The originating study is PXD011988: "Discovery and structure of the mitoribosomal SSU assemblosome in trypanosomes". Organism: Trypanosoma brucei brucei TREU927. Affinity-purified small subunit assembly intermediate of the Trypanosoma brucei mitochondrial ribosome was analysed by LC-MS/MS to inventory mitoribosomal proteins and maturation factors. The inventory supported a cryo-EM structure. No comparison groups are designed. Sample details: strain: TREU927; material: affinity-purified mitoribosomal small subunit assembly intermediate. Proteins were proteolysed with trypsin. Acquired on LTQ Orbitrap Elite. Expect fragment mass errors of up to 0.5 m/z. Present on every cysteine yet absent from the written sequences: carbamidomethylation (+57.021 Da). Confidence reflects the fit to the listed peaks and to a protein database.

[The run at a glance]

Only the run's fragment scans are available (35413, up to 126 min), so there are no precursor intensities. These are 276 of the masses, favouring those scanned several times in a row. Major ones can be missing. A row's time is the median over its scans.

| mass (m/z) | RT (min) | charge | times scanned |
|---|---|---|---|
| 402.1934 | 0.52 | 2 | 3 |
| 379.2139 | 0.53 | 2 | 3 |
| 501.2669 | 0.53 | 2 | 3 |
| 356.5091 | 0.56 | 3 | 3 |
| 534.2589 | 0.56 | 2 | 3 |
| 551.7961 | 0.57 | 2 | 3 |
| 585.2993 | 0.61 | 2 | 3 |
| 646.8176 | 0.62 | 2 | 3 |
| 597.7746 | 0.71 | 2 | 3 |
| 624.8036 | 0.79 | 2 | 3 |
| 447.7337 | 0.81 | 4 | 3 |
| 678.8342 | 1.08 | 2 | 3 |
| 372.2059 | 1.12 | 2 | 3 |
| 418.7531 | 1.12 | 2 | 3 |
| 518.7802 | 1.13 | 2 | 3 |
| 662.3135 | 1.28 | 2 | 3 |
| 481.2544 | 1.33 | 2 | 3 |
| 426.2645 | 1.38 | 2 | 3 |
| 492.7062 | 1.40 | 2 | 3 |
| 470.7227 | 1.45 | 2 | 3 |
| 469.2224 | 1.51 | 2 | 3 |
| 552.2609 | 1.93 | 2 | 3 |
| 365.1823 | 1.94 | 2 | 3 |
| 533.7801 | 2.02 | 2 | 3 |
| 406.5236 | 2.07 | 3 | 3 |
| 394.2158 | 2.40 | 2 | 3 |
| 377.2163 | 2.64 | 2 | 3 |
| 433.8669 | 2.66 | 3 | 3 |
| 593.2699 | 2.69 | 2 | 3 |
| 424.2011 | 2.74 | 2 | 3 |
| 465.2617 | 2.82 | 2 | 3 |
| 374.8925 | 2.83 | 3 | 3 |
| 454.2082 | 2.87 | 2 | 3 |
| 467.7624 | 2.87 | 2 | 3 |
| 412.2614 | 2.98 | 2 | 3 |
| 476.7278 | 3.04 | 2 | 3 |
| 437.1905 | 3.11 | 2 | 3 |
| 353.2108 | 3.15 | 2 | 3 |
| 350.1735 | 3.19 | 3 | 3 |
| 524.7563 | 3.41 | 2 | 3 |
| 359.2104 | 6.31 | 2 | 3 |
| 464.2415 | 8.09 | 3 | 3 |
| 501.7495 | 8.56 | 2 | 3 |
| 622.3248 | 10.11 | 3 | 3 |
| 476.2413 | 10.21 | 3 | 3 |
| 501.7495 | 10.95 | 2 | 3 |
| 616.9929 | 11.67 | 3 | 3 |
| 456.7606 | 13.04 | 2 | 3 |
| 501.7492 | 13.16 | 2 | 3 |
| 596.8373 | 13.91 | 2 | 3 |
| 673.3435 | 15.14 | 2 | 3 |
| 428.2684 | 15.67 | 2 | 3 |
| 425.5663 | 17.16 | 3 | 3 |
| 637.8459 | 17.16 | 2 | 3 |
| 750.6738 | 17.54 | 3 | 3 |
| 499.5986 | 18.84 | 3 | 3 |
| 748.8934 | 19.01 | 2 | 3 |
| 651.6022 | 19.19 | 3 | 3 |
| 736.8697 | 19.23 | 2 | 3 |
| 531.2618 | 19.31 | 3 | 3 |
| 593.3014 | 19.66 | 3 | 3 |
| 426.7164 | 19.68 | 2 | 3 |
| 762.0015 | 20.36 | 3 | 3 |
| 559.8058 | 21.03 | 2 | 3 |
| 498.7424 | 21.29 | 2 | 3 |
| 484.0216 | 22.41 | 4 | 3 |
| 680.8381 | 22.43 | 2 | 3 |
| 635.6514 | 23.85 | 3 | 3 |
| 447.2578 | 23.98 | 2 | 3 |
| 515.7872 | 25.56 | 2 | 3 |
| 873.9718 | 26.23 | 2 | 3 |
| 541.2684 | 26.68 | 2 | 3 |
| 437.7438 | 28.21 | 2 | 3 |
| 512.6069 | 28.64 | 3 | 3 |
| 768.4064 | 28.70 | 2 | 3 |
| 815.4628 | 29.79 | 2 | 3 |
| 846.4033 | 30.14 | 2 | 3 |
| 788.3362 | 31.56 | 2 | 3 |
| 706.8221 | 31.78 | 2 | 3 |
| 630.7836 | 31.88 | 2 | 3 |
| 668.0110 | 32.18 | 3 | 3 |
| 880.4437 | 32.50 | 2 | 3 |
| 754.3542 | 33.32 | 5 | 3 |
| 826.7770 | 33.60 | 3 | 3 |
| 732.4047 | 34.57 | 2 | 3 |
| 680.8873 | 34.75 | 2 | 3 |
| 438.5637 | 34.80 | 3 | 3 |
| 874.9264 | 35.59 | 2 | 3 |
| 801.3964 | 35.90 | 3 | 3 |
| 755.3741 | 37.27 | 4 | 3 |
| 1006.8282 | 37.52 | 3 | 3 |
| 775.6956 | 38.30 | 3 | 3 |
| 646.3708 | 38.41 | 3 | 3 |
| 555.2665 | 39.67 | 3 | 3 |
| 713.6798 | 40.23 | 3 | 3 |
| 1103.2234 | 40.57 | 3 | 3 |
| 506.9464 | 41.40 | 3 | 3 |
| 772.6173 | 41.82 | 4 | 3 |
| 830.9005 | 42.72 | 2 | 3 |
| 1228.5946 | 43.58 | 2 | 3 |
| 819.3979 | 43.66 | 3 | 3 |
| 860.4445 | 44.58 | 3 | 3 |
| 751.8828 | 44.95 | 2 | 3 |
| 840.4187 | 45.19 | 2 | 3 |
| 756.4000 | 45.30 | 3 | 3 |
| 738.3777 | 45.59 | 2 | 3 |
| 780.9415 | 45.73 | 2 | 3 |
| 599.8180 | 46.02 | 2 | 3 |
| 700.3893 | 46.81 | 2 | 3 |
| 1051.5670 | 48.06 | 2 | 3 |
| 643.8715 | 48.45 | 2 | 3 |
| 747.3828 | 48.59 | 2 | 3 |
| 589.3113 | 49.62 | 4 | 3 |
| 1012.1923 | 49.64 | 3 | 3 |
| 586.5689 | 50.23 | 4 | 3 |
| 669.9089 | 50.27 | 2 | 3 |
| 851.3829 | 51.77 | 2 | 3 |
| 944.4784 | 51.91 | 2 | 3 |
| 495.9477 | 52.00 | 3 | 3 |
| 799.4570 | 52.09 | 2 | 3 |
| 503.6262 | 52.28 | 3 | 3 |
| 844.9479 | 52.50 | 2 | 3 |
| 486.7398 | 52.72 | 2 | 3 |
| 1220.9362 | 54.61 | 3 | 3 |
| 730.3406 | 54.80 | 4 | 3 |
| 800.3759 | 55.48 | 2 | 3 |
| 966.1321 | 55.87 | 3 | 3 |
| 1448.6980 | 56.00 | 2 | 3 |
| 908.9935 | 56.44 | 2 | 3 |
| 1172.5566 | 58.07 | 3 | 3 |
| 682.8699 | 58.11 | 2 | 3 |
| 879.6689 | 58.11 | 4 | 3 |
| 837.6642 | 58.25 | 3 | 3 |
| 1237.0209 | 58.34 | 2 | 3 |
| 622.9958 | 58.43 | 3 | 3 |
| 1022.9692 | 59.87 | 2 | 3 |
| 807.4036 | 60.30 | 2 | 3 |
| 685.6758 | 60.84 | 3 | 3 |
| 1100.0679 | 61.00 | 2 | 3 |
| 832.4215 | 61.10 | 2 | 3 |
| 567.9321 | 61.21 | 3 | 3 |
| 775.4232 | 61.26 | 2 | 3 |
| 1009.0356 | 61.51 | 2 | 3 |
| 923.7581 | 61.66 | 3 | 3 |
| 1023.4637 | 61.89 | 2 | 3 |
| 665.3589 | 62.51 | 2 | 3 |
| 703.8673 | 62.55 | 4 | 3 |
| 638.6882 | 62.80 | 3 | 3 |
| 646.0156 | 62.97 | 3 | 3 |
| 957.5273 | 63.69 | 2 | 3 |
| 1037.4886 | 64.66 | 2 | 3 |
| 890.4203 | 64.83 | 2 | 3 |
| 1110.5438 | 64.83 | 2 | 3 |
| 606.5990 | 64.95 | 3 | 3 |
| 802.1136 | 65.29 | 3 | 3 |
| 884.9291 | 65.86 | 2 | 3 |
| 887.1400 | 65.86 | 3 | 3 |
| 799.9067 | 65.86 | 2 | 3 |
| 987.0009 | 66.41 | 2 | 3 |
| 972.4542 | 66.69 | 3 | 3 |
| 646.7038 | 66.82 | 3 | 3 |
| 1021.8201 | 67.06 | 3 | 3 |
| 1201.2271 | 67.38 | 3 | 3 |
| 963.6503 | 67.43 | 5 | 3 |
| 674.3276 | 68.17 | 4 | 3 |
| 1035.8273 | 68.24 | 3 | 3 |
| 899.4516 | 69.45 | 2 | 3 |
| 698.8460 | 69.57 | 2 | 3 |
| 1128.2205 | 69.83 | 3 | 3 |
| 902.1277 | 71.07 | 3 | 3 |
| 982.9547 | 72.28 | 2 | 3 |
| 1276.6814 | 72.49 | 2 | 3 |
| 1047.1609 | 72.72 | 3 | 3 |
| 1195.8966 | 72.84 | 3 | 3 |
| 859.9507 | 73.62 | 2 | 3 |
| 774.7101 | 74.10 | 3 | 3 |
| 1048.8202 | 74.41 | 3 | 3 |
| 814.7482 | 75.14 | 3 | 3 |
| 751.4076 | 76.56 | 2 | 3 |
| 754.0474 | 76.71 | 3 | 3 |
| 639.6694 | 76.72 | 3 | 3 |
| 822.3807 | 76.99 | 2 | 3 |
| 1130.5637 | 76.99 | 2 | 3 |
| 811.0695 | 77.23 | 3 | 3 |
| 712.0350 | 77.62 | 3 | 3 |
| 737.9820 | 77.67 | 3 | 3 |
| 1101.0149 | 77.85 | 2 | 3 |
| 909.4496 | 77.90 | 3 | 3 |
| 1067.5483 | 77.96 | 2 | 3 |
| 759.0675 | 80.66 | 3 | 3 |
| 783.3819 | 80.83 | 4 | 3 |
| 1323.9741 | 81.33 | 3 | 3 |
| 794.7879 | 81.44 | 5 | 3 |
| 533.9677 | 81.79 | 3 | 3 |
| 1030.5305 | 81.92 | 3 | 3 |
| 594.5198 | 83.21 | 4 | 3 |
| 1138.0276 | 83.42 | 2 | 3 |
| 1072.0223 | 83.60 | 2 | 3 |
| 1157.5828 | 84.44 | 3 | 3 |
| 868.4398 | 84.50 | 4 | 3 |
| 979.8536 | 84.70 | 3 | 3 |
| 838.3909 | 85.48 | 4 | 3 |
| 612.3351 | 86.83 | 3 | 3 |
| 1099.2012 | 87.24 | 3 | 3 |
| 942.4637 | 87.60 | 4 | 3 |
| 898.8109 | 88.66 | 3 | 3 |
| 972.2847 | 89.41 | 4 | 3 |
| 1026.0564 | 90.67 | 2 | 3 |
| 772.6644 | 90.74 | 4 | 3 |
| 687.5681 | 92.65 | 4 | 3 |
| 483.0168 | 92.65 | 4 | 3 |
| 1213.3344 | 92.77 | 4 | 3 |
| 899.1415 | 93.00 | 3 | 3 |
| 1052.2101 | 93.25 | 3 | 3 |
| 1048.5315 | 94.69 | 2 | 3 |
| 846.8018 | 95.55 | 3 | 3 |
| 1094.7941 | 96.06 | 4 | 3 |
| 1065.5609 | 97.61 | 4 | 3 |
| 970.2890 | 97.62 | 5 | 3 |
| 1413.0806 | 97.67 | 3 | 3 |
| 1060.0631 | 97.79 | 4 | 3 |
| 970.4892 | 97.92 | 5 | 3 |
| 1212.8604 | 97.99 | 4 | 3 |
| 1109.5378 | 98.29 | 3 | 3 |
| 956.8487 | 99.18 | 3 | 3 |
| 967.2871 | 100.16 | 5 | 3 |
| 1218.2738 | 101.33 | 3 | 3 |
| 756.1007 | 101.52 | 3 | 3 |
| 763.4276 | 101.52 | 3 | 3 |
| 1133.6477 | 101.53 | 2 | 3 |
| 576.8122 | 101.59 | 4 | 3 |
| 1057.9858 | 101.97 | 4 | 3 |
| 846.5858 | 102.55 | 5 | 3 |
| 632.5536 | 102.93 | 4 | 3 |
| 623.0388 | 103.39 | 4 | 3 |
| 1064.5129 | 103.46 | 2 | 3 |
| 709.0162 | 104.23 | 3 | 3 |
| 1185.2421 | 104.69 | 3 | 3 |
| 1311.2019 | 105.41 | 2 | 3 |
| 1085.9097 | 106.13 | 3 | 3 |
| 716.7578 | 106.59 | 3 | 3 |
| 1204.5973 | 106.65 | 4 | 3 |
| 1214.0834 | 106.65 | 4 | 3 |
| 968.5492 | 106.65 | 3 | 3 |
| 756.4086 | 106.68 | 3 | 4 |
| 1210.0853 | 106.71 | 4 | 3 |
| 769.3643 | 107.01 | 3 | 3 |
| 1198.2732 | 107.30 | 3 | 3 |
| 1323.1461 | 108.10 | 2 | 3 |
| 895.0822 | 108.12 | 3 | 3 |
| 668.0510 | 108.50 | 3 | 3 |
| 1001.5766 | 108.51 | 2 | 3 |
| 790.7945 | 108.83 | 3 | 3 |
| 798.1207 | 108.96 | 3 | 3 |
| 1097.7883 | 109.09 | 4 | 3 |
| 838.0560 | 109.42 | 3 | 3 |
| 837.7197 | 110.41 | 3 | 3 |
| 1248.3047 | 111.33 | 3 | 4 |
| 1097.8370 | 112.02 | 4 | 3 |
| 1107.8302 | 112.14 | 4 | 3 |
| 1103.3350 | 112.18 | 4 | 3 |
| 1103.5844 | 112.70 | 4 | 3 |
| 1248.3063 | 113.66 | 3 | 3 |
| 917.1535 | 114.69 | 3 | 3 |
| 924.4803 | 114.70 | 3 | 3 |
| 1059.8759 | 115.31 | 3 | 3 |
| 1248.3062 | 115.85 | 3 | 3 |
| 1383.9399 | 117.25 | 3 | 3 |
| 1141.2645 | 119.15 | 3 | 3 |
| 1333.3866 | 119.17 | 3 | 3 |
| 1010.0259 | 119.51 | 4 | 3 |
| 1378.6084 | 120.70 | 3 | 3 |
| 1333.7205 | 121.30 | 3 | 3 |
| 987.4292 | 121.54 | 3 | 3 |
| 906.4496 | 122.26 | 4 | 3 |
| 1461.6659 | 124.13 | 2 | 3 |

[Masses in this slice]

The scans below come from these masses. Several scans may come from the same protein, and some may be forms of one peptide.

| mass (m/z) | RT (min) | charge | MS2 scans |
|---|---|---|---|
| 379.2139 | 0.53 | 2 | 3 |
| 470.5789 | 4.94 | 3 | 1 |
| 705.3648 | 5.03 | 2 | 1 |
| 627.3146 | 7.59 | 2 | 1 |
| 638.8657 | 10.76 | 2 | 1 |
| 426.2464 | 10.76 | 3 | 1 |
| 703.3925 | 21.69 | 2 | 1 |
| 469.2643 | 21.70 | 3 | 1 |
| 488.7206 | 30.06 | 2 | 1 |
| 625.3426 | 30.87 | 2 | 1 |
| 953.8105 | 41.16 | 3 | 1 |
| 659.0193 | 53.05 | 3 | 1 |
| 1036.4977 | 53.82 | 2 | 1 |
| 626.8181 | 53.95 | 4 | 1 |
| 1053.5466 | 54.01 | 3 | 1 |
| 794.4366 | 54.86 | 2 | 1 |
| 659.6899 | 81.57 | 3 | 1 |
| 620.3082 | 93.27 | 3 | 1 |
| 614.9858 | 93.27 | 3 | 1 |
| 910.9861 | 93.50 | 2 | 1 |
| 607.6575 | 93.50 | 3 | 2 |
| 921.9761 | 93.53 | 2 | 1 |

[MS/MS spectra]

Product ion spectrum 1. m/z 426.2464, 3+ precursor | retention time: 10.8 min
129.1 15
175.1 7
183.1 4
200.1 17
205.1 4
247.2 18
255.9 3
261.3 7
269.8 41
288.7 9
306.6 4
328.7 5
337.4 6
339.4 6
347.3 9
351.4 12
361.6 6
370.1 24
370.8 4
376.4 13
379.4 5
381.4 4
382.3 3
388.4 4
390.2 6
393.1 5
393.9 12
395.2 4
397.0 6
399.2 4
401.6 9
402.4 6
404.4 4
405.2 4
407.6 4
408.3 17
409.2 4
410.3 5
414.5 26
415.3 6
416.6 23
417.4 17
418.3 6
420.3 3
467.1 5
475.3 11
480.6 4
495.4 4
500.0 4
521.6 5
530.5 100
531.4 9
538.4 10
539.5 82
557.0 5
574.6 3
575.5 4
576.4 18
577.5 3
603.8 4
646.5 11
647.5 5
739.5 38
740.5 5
Fragment ions: 347.3 = y3 +SIK, 475.3 = y4 +Q, 576.4 = y5 +T, 288.7 = y5^2+, 739.5 = y6 +Y, 370.1 = y6^2+, 539.5 = y9^2+ +PLQ, 200.1 = b2 +AK, 410.3 = b4 +PL, 538.4 = b5 +Q, 269.8 = b5^2+, 351.4 = b6^2+ +Y, 401.6 = b7^2+ +T, 129.1 = y1-H2O, 530.5 = y9-H2O^2+, 183.1 = b2-NH3, 577.5 = y5 isotope, 740.5 = y6 isotope
Suggested sequence: AKPLQYTQSIK, probability 99%

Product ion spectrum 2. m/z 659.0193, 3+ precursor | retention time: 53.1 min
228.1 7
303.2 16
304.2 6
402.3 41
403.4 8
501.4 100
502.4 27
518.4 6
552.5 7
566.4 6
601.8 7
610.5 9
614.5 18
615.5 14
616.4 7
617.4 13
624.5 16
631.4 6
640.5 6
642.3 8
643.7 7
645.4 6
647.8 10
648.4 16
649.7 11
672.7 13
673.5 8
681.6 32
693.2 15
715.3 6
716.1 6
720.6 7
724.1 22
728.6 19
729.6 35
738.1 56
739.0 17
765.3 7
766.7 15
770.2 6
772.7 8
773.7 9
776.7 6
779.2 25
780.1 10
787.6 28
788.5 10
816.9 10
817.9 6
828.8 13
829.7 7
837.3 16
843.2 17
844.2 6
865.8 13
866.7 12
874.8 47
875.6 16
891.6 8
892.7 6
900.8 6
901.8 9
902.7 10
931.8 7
Fragment ions: 303.2 = y3 +GAR, 402.3 = y4 +V, 501.4 = y5 +V, 614.5 = y6 +I, 728.6 = y7 +N, 891.6 = y8 +Y, 649.7 = y12^2+, 693.2 = y13^2+ +S, 766.7 = y14^2+ +F, 816.9 = y15^2+ +T, 874.8 = y16^2+ +D, 931.8 = y17^2+ +N, 624.5 = b11^2+, 681.6 = b12^2+ +N, 738.1 = b13^2+ +I, 787.6 = b14^2+ +V, 837.3 = b15^2+ +V, 403.4 = y4 isotope, 502.4 = y5 isotope, 892.7 = y8 isotope
Suggested sequence: LNDTFSHVGLYNIVVGAR, probability 99%

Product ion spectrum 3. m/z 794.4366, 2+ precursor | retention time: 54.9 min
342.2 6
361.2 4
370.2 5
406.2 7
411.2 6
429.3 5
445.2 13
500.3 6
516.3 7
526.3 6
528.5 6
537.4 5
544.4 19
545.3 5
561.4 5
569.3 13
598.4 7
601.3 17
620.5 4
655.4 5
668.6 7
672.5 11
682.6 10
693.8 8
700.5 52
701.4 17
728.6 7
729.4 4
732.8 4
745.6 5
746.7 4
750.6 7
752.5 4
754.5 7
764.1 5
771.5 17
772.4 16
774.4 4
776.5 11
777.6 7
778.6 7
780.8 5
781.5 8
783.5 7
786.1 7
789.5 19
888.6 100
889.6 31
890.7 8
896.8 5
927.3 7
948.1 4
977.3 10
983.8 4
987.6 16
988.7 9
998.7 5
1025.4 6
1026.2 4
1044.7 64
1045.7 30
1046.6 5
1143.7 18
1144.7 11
Fragment ions: 361.2 = y3 +VSR, 561.4 = y5 +TV, 789.5 = y7 +PM, 888.6 = y8 +V, 987.6 = y9 +V, 1044.7 = y10 +G, 1143.7 = y11 +V, 693.8 = y13^2+ +LE, 445.2 = b4, 544.4 = b5 +V, 601.3 = b6 +G, 700.5 = b7 +V, 526.3 = b5-H2O, 781.5 = b8-H2O, 516.3 = a5, 771.5 = y7-H2O or a8, 545.3 = b5 isotope, 701.4 = b7 isotope, 889.6 = y8 isotope, 988.7 = y9 isotope, 1045.7 = y10 isotope, 1144.7 = y11 isotope
Suggested sequence: AMLEVGVVPMTVVSR, probability 99%

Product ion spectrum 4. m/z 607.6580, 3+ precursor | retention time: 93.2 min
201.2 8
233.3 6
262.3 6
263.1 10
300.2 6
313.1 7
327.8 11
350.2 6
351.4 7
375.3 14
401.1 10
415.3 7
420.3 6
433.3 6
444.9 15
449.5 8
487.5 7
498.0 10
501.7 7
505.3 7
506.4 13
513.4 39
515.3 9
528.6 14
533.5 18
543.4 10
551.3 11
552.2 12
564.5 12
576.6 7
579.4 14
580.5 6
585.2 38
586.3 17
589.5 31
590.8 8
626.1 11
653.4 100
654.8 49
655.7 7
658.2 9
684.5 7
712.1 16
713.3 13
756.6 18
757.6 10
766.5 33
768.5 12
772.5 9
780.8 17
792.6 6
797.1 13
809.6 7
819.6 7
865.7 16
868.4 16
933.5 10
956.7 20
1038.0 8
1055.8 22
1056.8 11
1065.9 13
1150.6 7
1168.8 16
Fragment ions: 262.3 = y2 +SR, 375.3 = y3 +L, 653.4 = y5 +YD, 766.5 = y6 +L, 865.7 = y7 +V, 498.0 = y8^2+ +E, 1065.9 = y9 +A, 533.5 = y9^2+, 654.8 = y11^2+ +GW, 513.4 = b5, 756.6 = b7 +GW, 956.7 = b9 +AE, 1055.8 = b10 +V, 528.6 = b10^2+, 1168.8 = b11 +L, 585.2 = b11^2+, 780.8 = b14^2+ +YDL, 809.6 = b8-H2O, 757.6 = b7 isotope, 1056.8 = b10 isotope
Suggested sequence: ASQLLGWAEVLYDLSR, probability 99%

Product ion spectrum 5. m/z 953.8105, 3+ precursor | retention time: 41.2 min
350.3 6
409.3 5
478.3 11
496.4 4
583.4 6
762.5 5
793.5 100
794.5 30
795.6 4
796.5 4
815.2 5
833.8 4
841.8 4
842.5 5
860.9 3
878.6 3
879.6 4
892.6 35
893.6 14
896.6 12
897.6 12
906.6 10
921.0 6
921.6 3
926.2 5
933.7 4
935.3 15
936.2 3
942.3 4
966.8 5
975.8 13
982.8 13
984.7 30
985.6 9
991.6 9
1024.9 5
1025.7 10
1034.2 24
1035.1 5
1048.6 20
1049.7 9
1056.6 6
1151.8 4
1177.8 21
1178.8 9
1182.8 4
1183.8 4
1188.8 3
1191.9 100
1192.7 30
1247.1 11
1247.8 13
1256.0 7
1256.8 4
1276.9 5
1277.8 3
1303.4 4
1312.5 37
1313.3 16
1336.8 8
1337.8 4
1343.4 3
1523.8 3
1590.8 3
Fragment ions: 409.3 = y3 +PHR, 583.4 = y5 +SS, 793.5 = y7 +PL, 892.6 = y8 +V, 991.6 = y9 +V, 1048.6 = y10 +G, 1177.8 = y11 +E, 1276.9 = y12 +V, 1523.8 = y14 +SC, 982.8 = y19^2+, 1191.9 = y23^2+, 1312.5 = y25^2+ +LQ, 350.3 = b3 +VHL, 478.3 = b4 +Q, 896.6 = b8, 1336.8 = b13, 906.6 = b17^2+, 935.3 = b18^2+ +G, 984.7 = b19^2+ +V, 1034.2 = b20^2+ +V, 1343.4 = b26^2+, 878.6 = b8-H2O, 975.8 = b19-H2O^2+, 1247.1 = y24-NH3^2+ or y24-H2O^2+, 794.5 = y7 isotope, 893.6 = y8 isotope, 1049.7 = y10 isotope, 1178.8 = y11 isotope, 1277.8 = y12 isotope, 1337.8 = b13 isotope
Suggested sequence: VHLQPSSFPSANASCVEGVVPLSSPHR, probability 99%

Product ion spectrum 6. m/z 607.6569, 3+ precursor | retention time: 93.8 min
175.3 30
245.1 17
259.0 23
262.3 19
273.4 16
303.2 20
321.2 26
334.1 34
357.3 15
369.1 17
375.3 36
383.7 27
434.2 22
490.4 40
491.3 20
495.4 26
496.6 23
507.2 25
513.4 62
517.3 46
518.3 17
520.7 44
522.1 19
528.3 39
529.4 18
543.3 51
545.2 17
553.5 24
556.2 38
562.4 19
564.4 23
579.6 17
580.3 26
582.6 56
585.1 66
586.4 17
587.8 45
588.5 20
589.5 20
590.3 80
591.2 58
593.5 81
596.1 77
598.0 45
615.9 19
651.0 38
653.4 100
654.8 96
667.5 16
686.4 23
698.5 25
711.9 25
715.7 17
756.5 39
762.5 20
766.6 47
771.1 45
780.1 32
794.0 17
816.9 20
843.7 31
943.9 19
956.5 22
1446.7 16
Same precursor as scan 4. The peaks in common include that scan's b9, b10^2+, b11^2+, y2, y3, y5, y6 and y11^2+.
Fragment ions: 175.3 = y1 +R, 262.3 = y2 +S, 375.3 = y3 +L, 490.4 = y4 +D, 653.4 = y5 +Y, 766.6 = y6 +L, 383.7 = y6^2+, 654.8 = y11^2+, 711.9 = y12^2+ +L, 513.4 = b5, 756.5 = b7 +GW, 956.5 = b9 +AE, 528.3 = b10^2+ +V, 585.1 = b11^2+ +L, 1446.7 = b13 +YD, 245.1 = y2-NH3, 357.3 = y3-H2O, 495.4 = b5-H2O
Suggested sequence: ASQLLGWAEVLYDLSR, probability 99%

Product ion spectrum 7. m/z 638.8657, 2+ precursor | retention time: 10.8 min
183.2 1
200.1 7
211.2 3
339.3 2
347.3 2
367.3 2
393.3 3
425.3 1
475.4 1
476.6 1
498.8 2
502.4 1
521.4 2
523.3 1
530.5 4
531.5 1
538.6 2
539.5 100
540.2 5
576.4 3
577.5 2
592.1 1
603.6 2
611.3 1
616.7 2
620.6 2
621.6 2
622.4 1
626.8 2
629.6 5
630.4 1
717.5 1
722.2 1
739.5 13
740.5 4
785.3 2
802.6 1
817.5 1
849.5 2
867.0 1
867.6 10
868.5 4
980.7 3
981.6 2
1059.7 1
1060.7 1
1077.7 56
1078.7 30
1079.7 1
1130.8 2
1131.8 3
The same neutral mass as scan 1, at another charge and at about the same time. Recurring here: scan 1's b2, y5, y6 and y9^2+.
Fragment ions: 576.4 = y5, 739.5 = y6 +Y, 867.6 = y7 +Q, 980.7 = y8 +L, 1077.7 = y9 +P, 539.5 = y9^2+, 200.1 = b2 +AK, 1130.8 = b10, 530.5 = y9-H2O^2+, 393.3 = b4-NH3, 740.5 = y6 isotope, 868.5 = y7 isotope, 981.6 = y8 isotope, 1078.7 = y9 isotope
Suggested sequence: AKPLQYTQSIK, probability 99%

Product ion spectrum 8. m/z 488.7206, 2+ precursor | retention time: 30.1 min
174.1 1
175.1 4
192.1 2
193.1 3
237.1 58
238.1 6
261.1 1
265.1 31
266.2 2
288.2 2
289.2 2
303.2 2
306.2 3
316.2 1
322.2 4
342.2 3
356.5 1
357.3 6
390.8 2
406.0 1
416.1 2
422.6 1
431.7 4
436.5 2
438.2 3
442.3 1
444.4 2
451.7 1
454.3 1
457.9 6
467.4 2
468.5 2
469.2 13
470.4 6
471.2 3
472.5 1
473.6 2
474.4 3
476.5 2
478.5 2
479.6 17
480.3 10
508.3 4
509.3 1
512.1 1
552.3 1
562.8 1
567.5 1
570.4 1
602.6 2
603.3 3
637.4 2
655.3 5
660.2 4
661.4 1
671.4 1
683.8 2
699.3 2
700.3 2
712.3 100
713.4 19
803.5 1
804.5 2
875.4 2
Fragment ions: 175.1 = y1 +R, 306.2 = y2 +M, 469.2 = y3 +Y, 655.3 = y4 +W, 712.3 = y5 +G, 875.4 = y6 +Y, 438.2 = y6^2+, 265.1 = b2 +TY, 322.2 = b3 +G, 508.3 = b4 +W, 288.2 = y2-H2O, 237.1 = a2, 479.6 = p-H2O^2+, 470.4 = y3 isotope, 509.3 = b4 isotope, 713.4 = y5 isotope
Suggested sequence: TYGWYMR, probability 99%

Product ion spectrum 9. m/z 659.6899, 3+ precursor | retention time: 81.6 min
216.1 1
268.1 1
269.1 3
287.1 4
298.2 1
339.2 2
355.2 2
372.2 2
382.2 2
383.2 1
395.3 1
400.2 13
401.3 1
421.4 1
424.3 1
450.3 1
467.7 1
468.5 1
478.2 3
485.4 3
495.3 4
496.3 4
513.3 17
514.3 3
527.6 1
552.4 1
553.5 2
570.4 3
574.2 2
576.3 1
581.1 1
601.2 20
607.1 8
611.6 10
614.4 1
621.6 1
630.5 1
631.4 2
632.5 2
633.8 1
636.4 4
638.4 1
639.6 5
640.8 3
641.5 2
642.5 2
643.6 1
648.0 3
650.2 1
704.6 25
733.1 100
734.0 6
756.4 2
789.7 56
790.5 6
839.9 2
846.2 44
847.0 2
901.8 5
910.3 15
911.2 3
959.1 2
Against scan 4, this peptide measures about 156.10 Da heavier. Shared peaks include scan 4's b5 and b7. Shifted by that mass, divided by the ion's charge: scan 4's y9^2+ to 611.6 (y10^2+ here), y11^2+ to 733.1 (y12^2+ here).
Fragment ions: 611.6 = y10^2+, 704.6 = y11^2+ +W, 733.1 = y12^2+ +G, 789.7 = y13^2+ +L, 846.2 = y14^2+ +L, 910.3 = y15^2+ +Q, 607.1 = y15^3+, 287.1 = b3 +ASQ, 400.2 = b4 +L, 513.3 = b5 +L, 570.4 = b6 +G, 756.4 = b7 +W, 601.2 = y15-H2O^3+, 269.1 = b3-H2O, 495.3 = b5-H2O, 496.3 = b5-NH3, 485.4 = a5, 401.3 = b4 isotope
Suggested sequence: ASQLLGWAEVLYDLSRR, probability 99%

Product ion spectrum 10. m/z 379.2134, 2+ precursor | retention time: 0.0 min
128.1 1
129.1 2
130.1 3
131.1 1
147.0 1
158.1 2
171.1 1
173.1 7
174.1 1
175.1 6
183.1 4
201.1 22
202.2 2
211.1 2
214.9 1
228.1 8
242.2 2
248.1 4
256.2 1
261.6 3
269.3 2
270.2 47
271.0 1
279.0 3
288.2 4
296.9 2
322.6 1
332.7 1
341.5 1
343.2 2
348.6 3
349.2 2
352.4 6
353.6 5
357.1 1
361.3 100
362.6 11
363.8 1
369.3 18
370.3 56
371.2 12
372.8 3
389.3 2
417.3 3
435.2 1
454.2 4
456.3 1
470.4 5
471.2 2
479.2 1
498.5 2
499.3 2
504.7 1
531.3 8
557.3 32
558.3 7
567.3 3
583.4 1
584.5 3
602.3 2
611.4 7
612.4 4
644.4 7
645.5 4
Fragment ions: 175.1 = y1 +R, 369.3 = y3 +PP, 470.4 = y4 +T, 557.3 = y5 +S, 644.4 = y6 +S, 201.1 = b2 +IS, 288.2 = b3 +S, 389.3 = b4 +T, 183.1 = b2-H2O, 270.2 = b3-H2O, 173.1 = a2, 361.3 = a4, 370.3 = p-H2O^2+, 471.2 = y4 isotope, 558.3 = y5 isotope, 645.5 = y6 isotope
Suggested sequence: ISSTPPR, probability 75%

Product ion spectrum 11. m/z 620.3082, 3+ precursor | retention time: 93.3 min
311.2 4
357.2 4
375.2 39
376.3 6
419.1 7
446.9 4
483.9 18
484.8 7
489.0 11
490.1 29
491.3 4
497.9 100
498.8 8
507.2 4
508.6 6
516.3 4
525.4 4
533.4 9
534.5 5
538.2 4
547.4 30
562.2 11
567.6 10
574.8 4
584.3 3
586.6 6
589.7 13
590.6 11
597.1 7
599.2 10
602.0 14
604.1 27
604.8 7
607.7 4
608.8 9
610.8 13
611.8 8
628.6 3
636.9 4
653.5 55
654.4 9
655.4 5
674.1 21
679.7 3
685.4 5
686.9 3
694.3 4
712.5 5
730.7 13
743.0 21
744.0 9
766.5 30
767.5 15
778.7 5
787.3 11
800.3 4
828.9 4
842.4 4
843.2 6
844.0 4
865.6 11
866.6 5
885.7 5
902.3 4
Compared with scan 4, the neutral mass is about 37.95 Da heavier. Shared peaks include scan 4's y3, y5, y6 and y7. Shifted by that mass, divided by the ion's charge: scan 4's b10^2+ to 547.4, b11^2+ to 604.1, y11^2+ to 674.1.
Fragment ions: 375.2 = y3 +LSR, 490.1 = y4 +D, 653.5 = y5 +Y, 766.5 = y6 +L, 865.6 = y7 +V, 674.1 = y11^2+, 730.7 = y12^2+ +L, 787.3 = y13^2+ +L, 497.9 = b9^2+, 547.4 = b10^2+ +V, 604.1 = b11^2+ +L, 743.0 = b13^2+ +YD, 489.0 = b9-H2O^2+, 376.3 = y3 isotope, 654.4 = y5 isotope, 767.5 = y6 isotope, 866.6 = y7 isotope
Suggested sequence: ASQLLGWAEVLYDLSR + a potassium ion in place of a proton (+37.956 Da) (site open), probability 90%

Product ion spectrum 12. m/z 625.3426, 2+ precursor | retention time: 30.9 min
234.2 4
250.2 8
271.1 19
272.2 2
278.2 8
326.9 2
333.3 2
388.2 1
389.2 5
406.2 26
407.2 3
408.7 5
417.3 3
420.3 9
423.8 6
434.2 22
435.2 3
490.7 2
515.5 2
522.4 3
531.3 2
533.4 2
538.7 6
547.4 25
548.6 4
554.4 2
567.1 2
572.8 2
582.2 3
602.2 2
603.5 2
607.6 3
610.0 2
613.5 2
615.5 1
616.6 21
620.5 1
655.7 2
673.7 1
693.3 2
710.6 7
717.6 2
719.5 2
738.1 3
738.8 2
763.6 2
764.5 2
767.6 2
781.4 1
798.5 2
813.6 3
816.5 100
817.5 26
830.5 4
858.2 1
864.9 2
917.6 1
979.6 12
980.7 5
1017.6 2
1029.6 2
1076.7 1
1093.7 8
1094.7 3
Fragment ions: 234.2 = y2 +SK, 333.3 = y3 +V, 420.3 = y4 +S, 816.5 = y8, 408.7 = y8^2+, 979.6 = y9 +Y, 1093.7 = y10 +N, 547.4 = y10^2+, 271.1 = b3 +GVN, 434.2 = b4 +Y, 830.5 = b8, 417.3 = b4-NH3, 406.2 = a4, 616.6 = p-H2O^2+, 435.2 = b4 isotope, 817.5 = y8 isotope, 980.7 = y9 isotope, 1094.7 = y10 isotope
Suggested sequence: GVNYPVSLSVSK, probability 99%

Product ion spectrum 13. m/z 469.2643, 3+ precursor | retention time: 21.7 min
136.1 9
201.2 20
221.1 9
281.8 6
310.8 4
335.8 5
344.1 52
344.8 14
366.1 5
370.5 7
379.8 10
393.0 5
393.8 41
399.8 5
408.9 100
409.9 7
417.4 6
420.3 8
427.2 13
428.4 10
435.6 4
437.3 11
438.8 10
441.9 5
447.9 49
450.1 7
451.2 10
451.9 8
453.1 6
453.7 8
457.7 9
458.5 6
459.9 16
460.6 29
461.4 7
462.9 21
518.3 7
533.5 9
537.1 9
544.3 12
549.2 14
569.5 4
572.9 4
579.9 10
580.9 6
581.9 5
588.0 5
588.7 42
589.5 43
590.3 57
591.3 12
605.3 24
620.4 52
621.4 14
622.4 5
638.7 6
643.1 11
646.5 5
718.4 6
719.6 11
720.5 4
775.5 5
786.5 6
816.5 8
Against scan 12, this peptide measures about 156.10 Da heavier. Recurring here: that scan's y4, y8 and y8^2+. Moved by the same mass: scan 12's b3 to 427.2 (b4 here), b4 to 590.3 (b5 here).
Fragment ions: 420.3 = y4, 533.5 = y5 +L, 620.4 = y6 +S, 310.8 = y6^2+, 719.6 = y7 +V, 816.5 = y8 +P, 408.9 = y8^2+, 427.2 = b4, 590.3 = b5 +Y, 344.1 = b6^2+ +P, 786.5 = b7 +V, 393.8 = b7^2+, 437.3 = b8^2+ +S, 537.1 = b10^2+ +LS, 136.1 = imm(Y), 591.3 = b5 isotope, 621.4 = y6 isotope, 720.5 = y7 isotope
Suggested sequence: RGVNYPVSLSVSK, probability 99%

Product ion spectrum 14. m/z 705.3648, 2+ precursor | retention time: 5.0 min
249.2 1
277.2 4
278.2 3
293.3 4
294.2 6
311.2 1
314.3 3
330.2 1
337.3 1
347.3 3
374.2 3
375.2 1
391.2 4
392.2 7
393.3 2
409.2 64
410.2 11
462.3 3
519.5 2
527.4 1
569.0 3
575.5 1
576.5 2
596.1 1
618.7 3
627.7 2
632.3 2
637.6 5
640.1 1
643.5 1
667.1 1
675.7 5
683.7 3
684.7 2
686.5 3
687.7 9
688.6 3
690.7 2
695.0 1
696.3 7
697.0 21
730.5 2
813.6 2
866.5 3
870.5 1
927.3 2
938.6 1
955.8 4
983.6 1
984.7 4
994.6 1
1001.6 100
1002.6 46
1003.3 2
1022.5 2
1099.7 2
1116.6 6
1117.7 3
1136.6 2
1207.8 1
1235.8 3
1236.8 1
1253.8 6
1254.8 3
Fragment ions: 1001.6 = y10, 1116.6 = y11 +D, 1253.8 = y12 +H, 294.2 = b2 +RH, 409.2 = b3 +D, 866.5 = b8, 462.3 = b9^2+ +G, 1022.5 = b10 +V, 1136.6 = b11 +N, 277.2 = b2-NH3, 391.2 = b3-H2O, 392.2 = b3-NH3, 393.3 = b3-NH3 isotope, 410.2 = b3 isotope, 1002.6 = y10 isotope, 1117.7 = y11 isotope, 1254.8 = y12 isotope
Suggested sequence: RHDPSSSVGVNVR, probability 99%

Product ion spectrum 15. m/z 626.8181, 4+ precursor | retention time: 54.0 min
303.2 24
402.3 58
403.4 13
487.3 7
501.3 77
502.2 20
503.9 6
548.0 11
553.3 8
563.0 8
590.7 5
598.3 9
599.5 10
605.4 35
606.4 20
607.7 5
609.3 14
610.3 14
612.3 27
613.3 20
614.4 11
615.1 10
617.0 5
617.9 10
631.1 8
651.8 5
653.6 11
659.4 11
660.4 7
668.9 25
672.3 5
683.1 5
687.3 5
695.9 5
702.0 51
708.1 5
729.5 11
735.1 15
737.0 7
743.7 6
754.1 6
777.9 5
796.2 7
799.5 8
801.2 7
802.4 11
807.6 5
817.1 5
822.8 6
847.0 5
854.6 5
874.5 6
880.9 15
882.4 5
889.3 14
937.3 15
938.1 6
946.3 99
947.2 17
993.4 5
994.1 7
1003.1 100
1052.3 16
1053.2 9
Compared with scan 2, this peptide measures about 529.21 Da heavier. Recurring here: that scan's y3, y4, y5 and y15^2+. Shifted by that mass, divided by the ion's charge: scan 2's b11^2+ to 889.3 (b15^2+ here), b12^2+ to 946.3 (b16^2+ here), b14^2+ to 1052.3 (b18^2+ here).
Fragment ions: 303.2 = y3 +GAR, 402.3 = y4 +V, 501.3 = y5 +V, 817.1 = y15^2+, 659.4 = y18^3+ +LND, 487.3 = b8^2+, 807.6 = b14^2+, 889.3 = b15^2+ +Y, 946.3 = b16^2+ +N, 631.1 = b16^3+, 668.9 = b17^3+ +I, 1052.3 = b18^2+ +V, 702.0 = b18^3+, 735.1 = b19^3+ +V, 403.4 = y4 isotope, 502.2 = y5 isotope
Suggested sequence: EEDRLNDTFSHVGLYNIVVGAR, probability 99%

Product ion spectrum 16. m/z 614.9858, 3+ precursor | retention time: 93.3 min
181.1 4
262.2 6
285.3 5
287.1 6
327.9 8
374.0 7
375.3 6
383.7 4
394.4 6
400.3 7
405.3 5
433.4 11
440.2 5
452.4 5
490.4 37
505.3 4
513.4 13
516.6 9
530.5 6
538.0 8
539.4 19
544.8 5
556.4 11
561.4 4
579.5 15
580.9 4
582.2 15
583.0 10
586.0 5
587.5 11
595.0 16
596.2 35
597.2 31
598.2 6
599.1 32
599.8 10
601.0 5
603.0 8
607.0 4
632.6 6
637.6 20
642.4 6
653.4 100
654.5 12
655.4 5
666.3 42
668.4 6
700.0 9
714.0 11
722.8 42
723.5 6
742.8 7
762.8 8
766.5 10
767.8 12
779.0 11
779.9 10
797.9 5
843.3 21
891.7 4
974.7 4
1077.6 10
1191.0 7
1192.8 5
Against scan 4, this peptide measures about 21.98 Da heavier. Shared peaks include that scan's b5, y2, y3, y5 and y6. Shifted by that mass, divided by the ion's charge: that scan's b10 to 1077.6, b10^2+ to 539.4, b11^2+ to 596.2.
Fragment ions: 262.2 = y2 +SR, 375.3 = y3 +L, 490.4 = y4 +D, 653.4 = y5 +Y, 766.5 = y6 +L, 433.4 = y7^2+ +V, 637.6 = y10^2+ +WAE(na), 666.3 = y11^2+ +G, 722.8 = y12^2+ +L, 779.0 = y13^2+ +L, 843.3 = y14^2+ +Q, 287.1 = b3 +ASQ, 400.3 = b4 +L, 513.4 = b5 +L, 1077.6 = b10, 539.4 = b10^2+, 596.2 = b11^2+ +L, 405.3 = b8-H2O^2+, 530.5 = b10-H2O^2+, 668.4 = b12-H2O^2+, 654.5 = y5 isotope
Suggested sequence: ASQLLGWAEVLYDLSR with a sodium ion in place of a proton (+21.982 Da) (unlocalised), probability 90%

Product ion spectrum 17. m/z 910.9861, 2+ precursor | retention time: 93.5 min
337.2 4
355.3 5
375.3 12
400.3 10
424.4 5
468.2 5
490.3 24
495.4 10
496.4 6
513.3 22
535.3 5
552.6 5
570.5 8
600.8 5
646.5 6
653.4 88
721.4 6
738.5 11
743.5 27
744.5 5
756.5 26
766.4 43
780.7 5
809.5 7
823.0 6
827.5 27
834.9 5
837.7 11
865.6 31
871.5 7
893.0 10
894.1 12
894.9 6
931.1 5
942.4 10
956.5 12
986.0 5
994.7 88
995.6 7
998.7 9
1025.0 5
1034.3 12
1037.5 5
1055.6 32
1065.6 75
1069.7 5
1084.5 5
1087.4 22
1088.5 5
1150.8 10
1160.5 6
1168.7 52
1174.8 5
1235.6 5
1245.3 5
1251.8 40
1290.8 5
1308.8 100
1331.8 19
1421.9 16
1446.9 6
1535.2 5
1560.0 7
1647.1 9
The same neutral mass as scan 4, in a different charge state and at about the same time. Recurring here: that scan's b9, b10, b11, y3, y5, y6, y7 and y9.
Fragment ions: 375.3 = y3 +LSR, 490.3 = y4 +D, 653.4 = y5 +Y, 766.4 = y6 +L, 865.6 = y7 +V, 994.7 = y8 +E, 1065.6 = y9 +A, 1251.8 = y10 +W, 1308.8 = y11 +G, 1421.9 = y12 +L, 400.3 = b4, 513.3 = b5 +L, 570.5 = b6 +G, 756.5 = b7 +W, 827.5 = b8 +A, 956.5 = b9 +E, 1055.6 = b10 +V, 1168.7 = b11 +L, 1331.8 = b12 +Y, 1446.9 = b13 +D, 1560.0 = b14 +L, 1647.1 = b15 +S, 1290.8 = y11-H2O, 823.0 = y14-H2O^2+, 495.4 = b5-H2O, 738.5 = b7-H2O, 809.5 = b8-H2O, 1037.5 = b10-H2O, 1150.8 = b11-H2O, 995.6 = y8 isotope
Suggested sequence: ASQLLGWAEVLYDLSR, probability 90%

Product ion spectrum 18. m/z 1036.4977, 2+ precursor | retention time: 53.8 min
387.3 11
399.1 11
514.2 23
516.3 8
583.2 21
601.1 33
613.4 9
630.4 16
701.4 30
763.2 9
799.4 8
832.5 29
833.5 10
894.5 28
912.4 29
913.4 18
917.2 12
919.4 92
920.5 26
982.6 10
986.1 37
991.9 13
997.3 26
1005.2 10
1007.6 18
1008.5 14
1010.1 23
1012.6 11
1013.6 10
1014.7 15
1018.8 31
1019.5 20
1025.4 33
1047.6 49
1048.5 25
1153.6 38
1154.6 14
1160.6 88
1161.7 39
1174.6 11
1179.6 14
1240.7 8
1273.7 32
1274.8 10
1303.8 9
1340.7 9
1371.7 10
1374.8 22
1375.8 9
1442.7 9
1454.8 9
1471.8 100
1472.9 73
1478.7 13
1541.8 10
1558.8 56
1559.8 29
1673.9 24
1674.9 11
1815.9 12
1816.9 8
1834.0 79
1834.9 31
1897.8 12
Fragment ions: 387.3 = y3 +IVR, 516.3 = y4 +E, 630.4 = y5 +N, 701.4 = y6 +A, 832.5 = y7 +M, 919.4 = y8 +S, 1047.6 = y9 +Q, 1160.6 = y10 +L, 1273.7 = y11 +L, 1374.8 = y12 +T, 1471.8 = y13 +P, 1558.8 = y14 +S, 1673.9 = y15 +D, 1834.0 = y16 +C, 986.1 = y17^2+ +H, 399.1 = b3 +THC, 514.2 = b4 +D, 601.1 = b5 +S, 799.4 = b7 +PT, 912.4 = b8 +L, 1025.4 = b9 +L, 1153.6 = b10 +Q, 1240.7 = b11 +S, 1371.7 = b12 +M, 1442.7 = b13 +A, 1897.8 = b17, 613.4 = y5-NH3, 1454.8 = y13-NH3, 1541.8 = y14-NH3, 1815.9 = y16-H2O, 583.2 = b5-H2O, 894.5 = b8-H2O, 833.5 = y7 isotope, 913.4 = b8 isotope, 920.5 = y8 isotope, 1048.5 = y9 isotope, 1154.6 = b10 isotope, 1161.7 = y10 isotope, 1274.8 = y11 isotope, 1375.8 = y12 isotope, 1472.9 = y13 isotope, 1559.8 = y14 isotope, 1674.9 = y15 isotope, 1834.9 = y16 isotope
Suggested sequence: THCDSPTLLQSMANEIVR, probability 99%

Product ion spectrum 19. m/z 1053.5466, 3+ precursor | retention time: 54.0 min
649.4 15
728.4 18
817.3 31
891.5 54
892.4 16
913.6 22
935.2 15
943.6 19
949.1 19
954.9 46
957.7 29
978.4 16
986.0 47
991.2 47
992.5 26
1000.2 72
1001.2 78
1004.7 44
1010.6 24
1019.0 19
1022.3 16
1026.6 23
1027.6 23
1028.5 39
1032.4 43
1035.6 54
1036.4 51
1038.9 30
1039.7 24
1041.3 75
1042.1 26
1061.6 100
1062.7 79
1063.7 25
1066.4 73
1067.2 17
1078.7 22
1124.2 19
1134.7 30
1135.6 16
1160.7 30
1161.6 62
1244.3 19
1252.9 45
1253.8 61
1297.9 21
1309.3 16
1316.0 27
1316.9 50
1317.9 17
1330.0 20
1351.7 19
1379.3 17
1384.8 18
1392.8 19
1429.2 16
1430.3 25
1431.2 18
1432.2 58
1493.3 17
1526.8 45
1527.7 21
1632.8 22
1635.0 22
Compared with scan 15, the neutral mass is about 654.37 Da heavier. Recurring here: that scan's y15^2+. Shifted by that mass, divided by the ion's charge: scan 15's b14^2+ to 1134.7 (b20^2+ here), b18^2+ to 1379.3 (b24^2+ here).
Fragment ions: 728.4 = y7, 891.5 = y8 +Y, 1004.7 = y9 +L, 1061.6 = y10 +G, 1160.7 = y11 +V, 1297.9 = y12 +H, 1384.8 = y13 +S, 1632.8 = y15 +TF, 817.3 = y15^2+, 1066.4 = y19^2+, 1252.9 = y22^2+ +EED, 1316.9 = y23^2+ +K, 954.9 = y25^3+ +TQ, 992.5 = y26^3+ +I, 913.6 = b8, 1028.5 = b9 +D, 1526.8 = b13, 1000.2 = b17^2+, 1134.7 = b20^2+ +VGL, 1330.0 = b23^2+ +YNI, 1379.3 = b24^2+ +V, 1429.2 = b25^2+ +V, 1010.6 = b9-H2O, 649.4 = b11^2+ or y12^2+, 892.4 = y8 isotope, 1062.7 = y10 isotope, 1527.7 = b13 isotope
Suggested sequence: SPITQKEEDRLNDTFSHVGLYNIVVGAR, probability 99%

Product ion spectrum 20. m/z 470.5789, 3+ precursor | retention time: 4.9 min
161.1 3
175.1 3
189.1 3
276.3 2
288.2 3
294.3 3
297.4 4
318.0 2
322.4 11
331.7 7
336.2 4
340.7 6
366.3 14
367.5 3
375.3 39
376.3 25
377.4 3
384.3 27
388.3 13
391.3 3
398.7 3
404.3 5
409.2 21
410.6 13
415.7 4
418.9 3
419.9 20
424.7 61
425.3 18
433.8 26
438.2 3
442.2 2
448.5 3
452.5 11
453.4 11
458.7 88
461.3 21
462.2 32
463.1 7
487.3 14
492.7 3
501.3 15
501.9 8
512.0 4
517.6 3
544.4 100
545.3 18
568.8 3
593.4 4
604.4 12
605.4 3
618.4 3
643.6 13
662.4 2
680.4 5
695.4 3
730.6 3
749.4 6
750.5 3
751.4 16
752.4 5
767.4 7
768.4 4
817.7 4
Fragment ions: 175.1 = y1 +R, 388.3 = y3 +NV, 487.3 = y4 +V, 544.4 = y5 +G, 643.6 = y6 +V, 322.4 = y6^2+, 730.6 = y7 +S, 501.3 = y10^2+ +PSS, 294.3 = b2 +RH, 593.4 = b5 +DPS, 680.4 = b6 +S, 340.7 = b6^2+, 767.4 = b7 +S, 384.3 = b7^2+, 433.8 = b8^2+ +V, 462.2 = b9^2+ +G, 512.0 = b10^2+ +V, 568.8 = b11^2+ +N, 662.4 = b6-H2O, 375.3 = b7-H2O^2+, 424.7 = b8-H2O^2+, 409.2 = b3 or y8^2+, 545.3 = y5 isotope, 768.4 = b7 isotope
Suggested sequence: RHDPSSSVGVNVR, probability 99%

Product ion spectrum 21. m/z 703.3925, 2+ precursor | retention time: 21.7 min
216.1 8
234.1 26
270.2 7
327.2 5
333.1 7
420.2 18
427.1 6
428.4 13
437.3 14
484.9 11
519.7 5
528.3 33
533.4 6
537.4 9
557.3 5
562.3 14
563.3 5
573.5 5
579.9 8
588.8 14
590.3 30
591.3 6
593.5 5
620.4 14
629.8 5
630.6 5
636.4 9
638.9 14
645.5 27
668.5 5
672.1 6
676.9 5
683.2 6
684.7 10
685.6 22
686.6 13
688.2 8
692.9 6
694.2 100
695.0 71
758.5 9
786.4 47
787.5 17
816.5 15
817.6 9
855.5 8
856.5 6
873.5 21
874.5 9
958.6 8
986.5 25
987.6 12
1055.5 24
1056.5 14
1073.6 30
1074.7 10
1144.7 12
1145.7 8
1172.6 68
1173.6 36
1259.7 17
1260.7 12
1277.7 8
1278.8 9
Same neutral mass as scan 13, at another charge and at about the same time. Shared peaks include that scan's b5, b7, b8^2+, b10^2+, y4, y5, y6 and y8.
Fragment ions: 234.1 = y2 +SK, 333.1 = y3 +V, 420.2 = y4 +S, 533.4 = y5 +L, 620.4 = y6 +S, 816.5 = y8 +PV, 427.1 = b4, 590.3 = b5 +Y, 786.4 = b7 +PV, 873.5 = b8 +S, 437.3 = b8^2+, 986.5 = b9 +L, 1073.6 = b10 +S, 537.4 = b10^2+, 1172.6 = b11 +V, 1259.7 = b12 +S, 216.1 = y2-H2O, 855.5 = b8-H2O, 1055.5 = b10-H2O, 562.3 = a5, 758.5 = a7, 958.6 = a9, 1144.7 = a11, 694.2 = p-H2O^2+, 591.3 = b5 isotope, 787.5 = b7 isotope, 817.6 = y8 isotope, 874.5 = b8 isotope, 987.6 = b9 isotope, 1074.7 = b10 isotope, 1173.6 = b11 isotope, 1260.7 = b12 isotope
Suggested sequence: RGVNYPVSLSVSK, probability 99%

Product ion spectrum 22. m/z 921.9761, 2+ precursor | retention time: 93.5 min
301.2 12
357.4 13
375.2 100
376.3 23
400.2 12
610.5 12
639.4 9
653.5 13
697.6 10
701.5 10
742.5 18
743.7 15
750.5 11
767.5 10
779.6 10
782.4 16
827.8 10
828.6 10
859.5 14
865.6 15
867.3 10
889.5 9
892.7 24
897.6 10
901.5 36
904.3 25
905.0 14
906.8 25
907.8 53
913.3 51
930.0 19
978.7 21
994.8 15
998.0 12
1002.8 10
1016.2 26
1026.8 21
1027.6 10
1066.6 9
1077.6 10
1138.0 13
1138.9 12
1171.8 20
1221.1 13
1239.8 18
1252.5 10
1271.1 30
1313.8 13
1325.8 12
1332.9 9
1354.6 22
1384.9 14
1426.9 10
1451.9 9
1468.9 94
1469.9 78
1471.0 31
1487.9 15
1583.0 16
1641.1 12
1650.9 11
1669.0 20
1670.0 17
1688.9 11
Fragment ions: none made
Suggested sequence: no confident match

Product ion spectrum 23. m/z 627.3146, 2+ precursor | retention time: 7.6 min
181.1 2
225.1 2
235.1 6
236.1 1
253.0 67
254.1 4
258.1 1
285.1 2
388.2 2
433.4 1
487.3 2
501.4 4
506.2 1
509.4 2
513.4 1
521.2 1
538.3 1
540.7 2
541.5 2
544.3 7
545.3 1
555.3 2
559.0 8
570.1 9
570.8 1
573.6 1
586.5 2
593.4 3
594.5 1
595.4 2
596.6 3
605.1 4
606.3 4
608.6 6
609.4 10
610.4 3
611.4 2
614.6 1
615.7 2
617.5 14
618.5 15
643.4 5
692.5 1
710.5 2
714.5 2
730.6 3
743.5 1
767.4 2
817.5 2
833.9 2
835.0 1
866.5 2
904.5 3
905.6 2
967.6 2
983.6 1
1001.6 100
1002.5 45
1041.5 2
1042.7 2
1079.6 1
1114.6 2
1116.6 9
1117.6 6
Relative to scan 20, this peptide measures about 156.10 Da lighter. Shared peaks include scan 20's y3, y5, y6, y7 and y10^2+.
Fragment ions: 388.2 = y3 +NVR, 544.3 = y5 +GV, 643.4 = y6 +V, 730.6 = y7 +S, 817.5 = y8 +S, 904.5 = y9 +S, 1001.6 = y10 +P, 501.4 = y10^2+, 1116.6 = y11 +D, 559.0 = y11^2+, 253.0 = b2 +HD, 235.1 = b2-H2O, 593.4 = b6-H2O, 225.1 = a2, 618.5 = p-H2O^2+, 545.3 = y5 isotope, 594.5 = b6-H2O isotope, 905.6 = y9 isotope, 1002.5 = y10 isotope, 1117.6 = y11 isotope
Suggested sequence: HDPSSSVGVNVR, probability 99%

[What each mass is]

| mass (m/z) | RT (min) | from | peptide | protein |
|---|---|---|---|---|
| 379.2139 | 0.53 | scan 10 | ISSTPPR (uncertain) | Tb04.1D20.370, if the peptide is right |
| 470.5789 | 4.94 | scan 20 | RHDPSSSVGVNVR | Tb04.1D20.370 |
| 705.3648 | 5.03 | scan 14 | RHDPSSSVGVNVR | Tb04.1D20.370 |
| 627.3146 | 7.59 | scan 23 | HDPSSSVGVNVR | Tb04.1D20.370 |
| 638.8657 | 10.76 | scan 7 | AKPLQYTQSIK | Tb04.1D20.370 |
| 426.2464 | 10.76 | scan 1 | AKPLQYTQSIK | Tb04.1D20.370 |
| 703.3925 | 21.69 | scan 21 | RGVNYPVSLSVSK | Tb04.1D20.370 |
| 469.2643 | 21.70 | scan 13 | RGVNYPVSLSVSK | Tb04.1D20.370 |
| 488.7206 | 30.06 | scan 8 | TYGWYMR | Tb04.1D20.370 |
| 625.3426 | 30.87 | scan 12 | GVNYPVSLSVSK | Tb04.1D20.370 |
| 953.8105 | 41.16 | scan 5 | VHLQPSSFPSANASCVEGVVPLSSPHR | Tb04.1D20.370 |
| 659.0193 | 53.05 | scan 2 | LNDTFSHVGLYNIVVGAR | Tb04.1D20.370 |
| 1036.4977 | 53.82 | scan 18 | THCDSPTLLQSMANEIVR | Tb04.1D20.370 |
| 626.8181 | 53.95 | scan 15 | EEDRLNDTFSHVGLYNIVVGAR | Tb04.1D20.370 |
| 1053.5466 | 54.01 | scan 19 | SPITQKEEDRLNDTFSHVGLYNIVVGAR | Tb04.1D20.370 |
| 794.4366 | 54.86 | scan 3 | AMLEVGVVPMTVVSR | Tb04.1D20.370 |
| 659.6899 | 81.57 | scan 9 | ASQLLGWAEVLYDLSRR | Tb04.1D20.370 |
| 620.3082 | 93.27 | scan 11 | ASQLLGWAEVLYDLSR with a potassium ion in place of a proton (+37.956 Da) (unlocalised) | Tb04.1D20.370 |
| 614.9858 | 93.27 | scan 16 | ASQLLGWAEVLYDLSR plus a sodium ion in place of a proton (+21.982 Da), site not determined | Tb04.1D20.370 |
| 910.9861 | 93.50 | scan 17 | ASQLLGWAEVLYDLSR | Tb04.1D20.370 |
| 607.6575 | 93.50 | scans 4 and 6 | ASQLLGWAEVLYDLSR | Tb04.1D20.370 |
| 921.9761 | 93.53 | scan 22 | unassigned | - |

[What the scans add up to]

- Scans 1, 2, 3, 4, 5, 6, 7, 8, 9, 11, 12, 13, 14, 15, 16, 17, 18, 19, 20, 21 and 23: 14 peptides of Uncharacterized protein (Tb04.1D20.370, Q57Y20). These scans cover residues 529-559, 590-625, 637-651, 663-673, 753-780 and 785-811 of its 915 residues. Scan 10 may belong here too.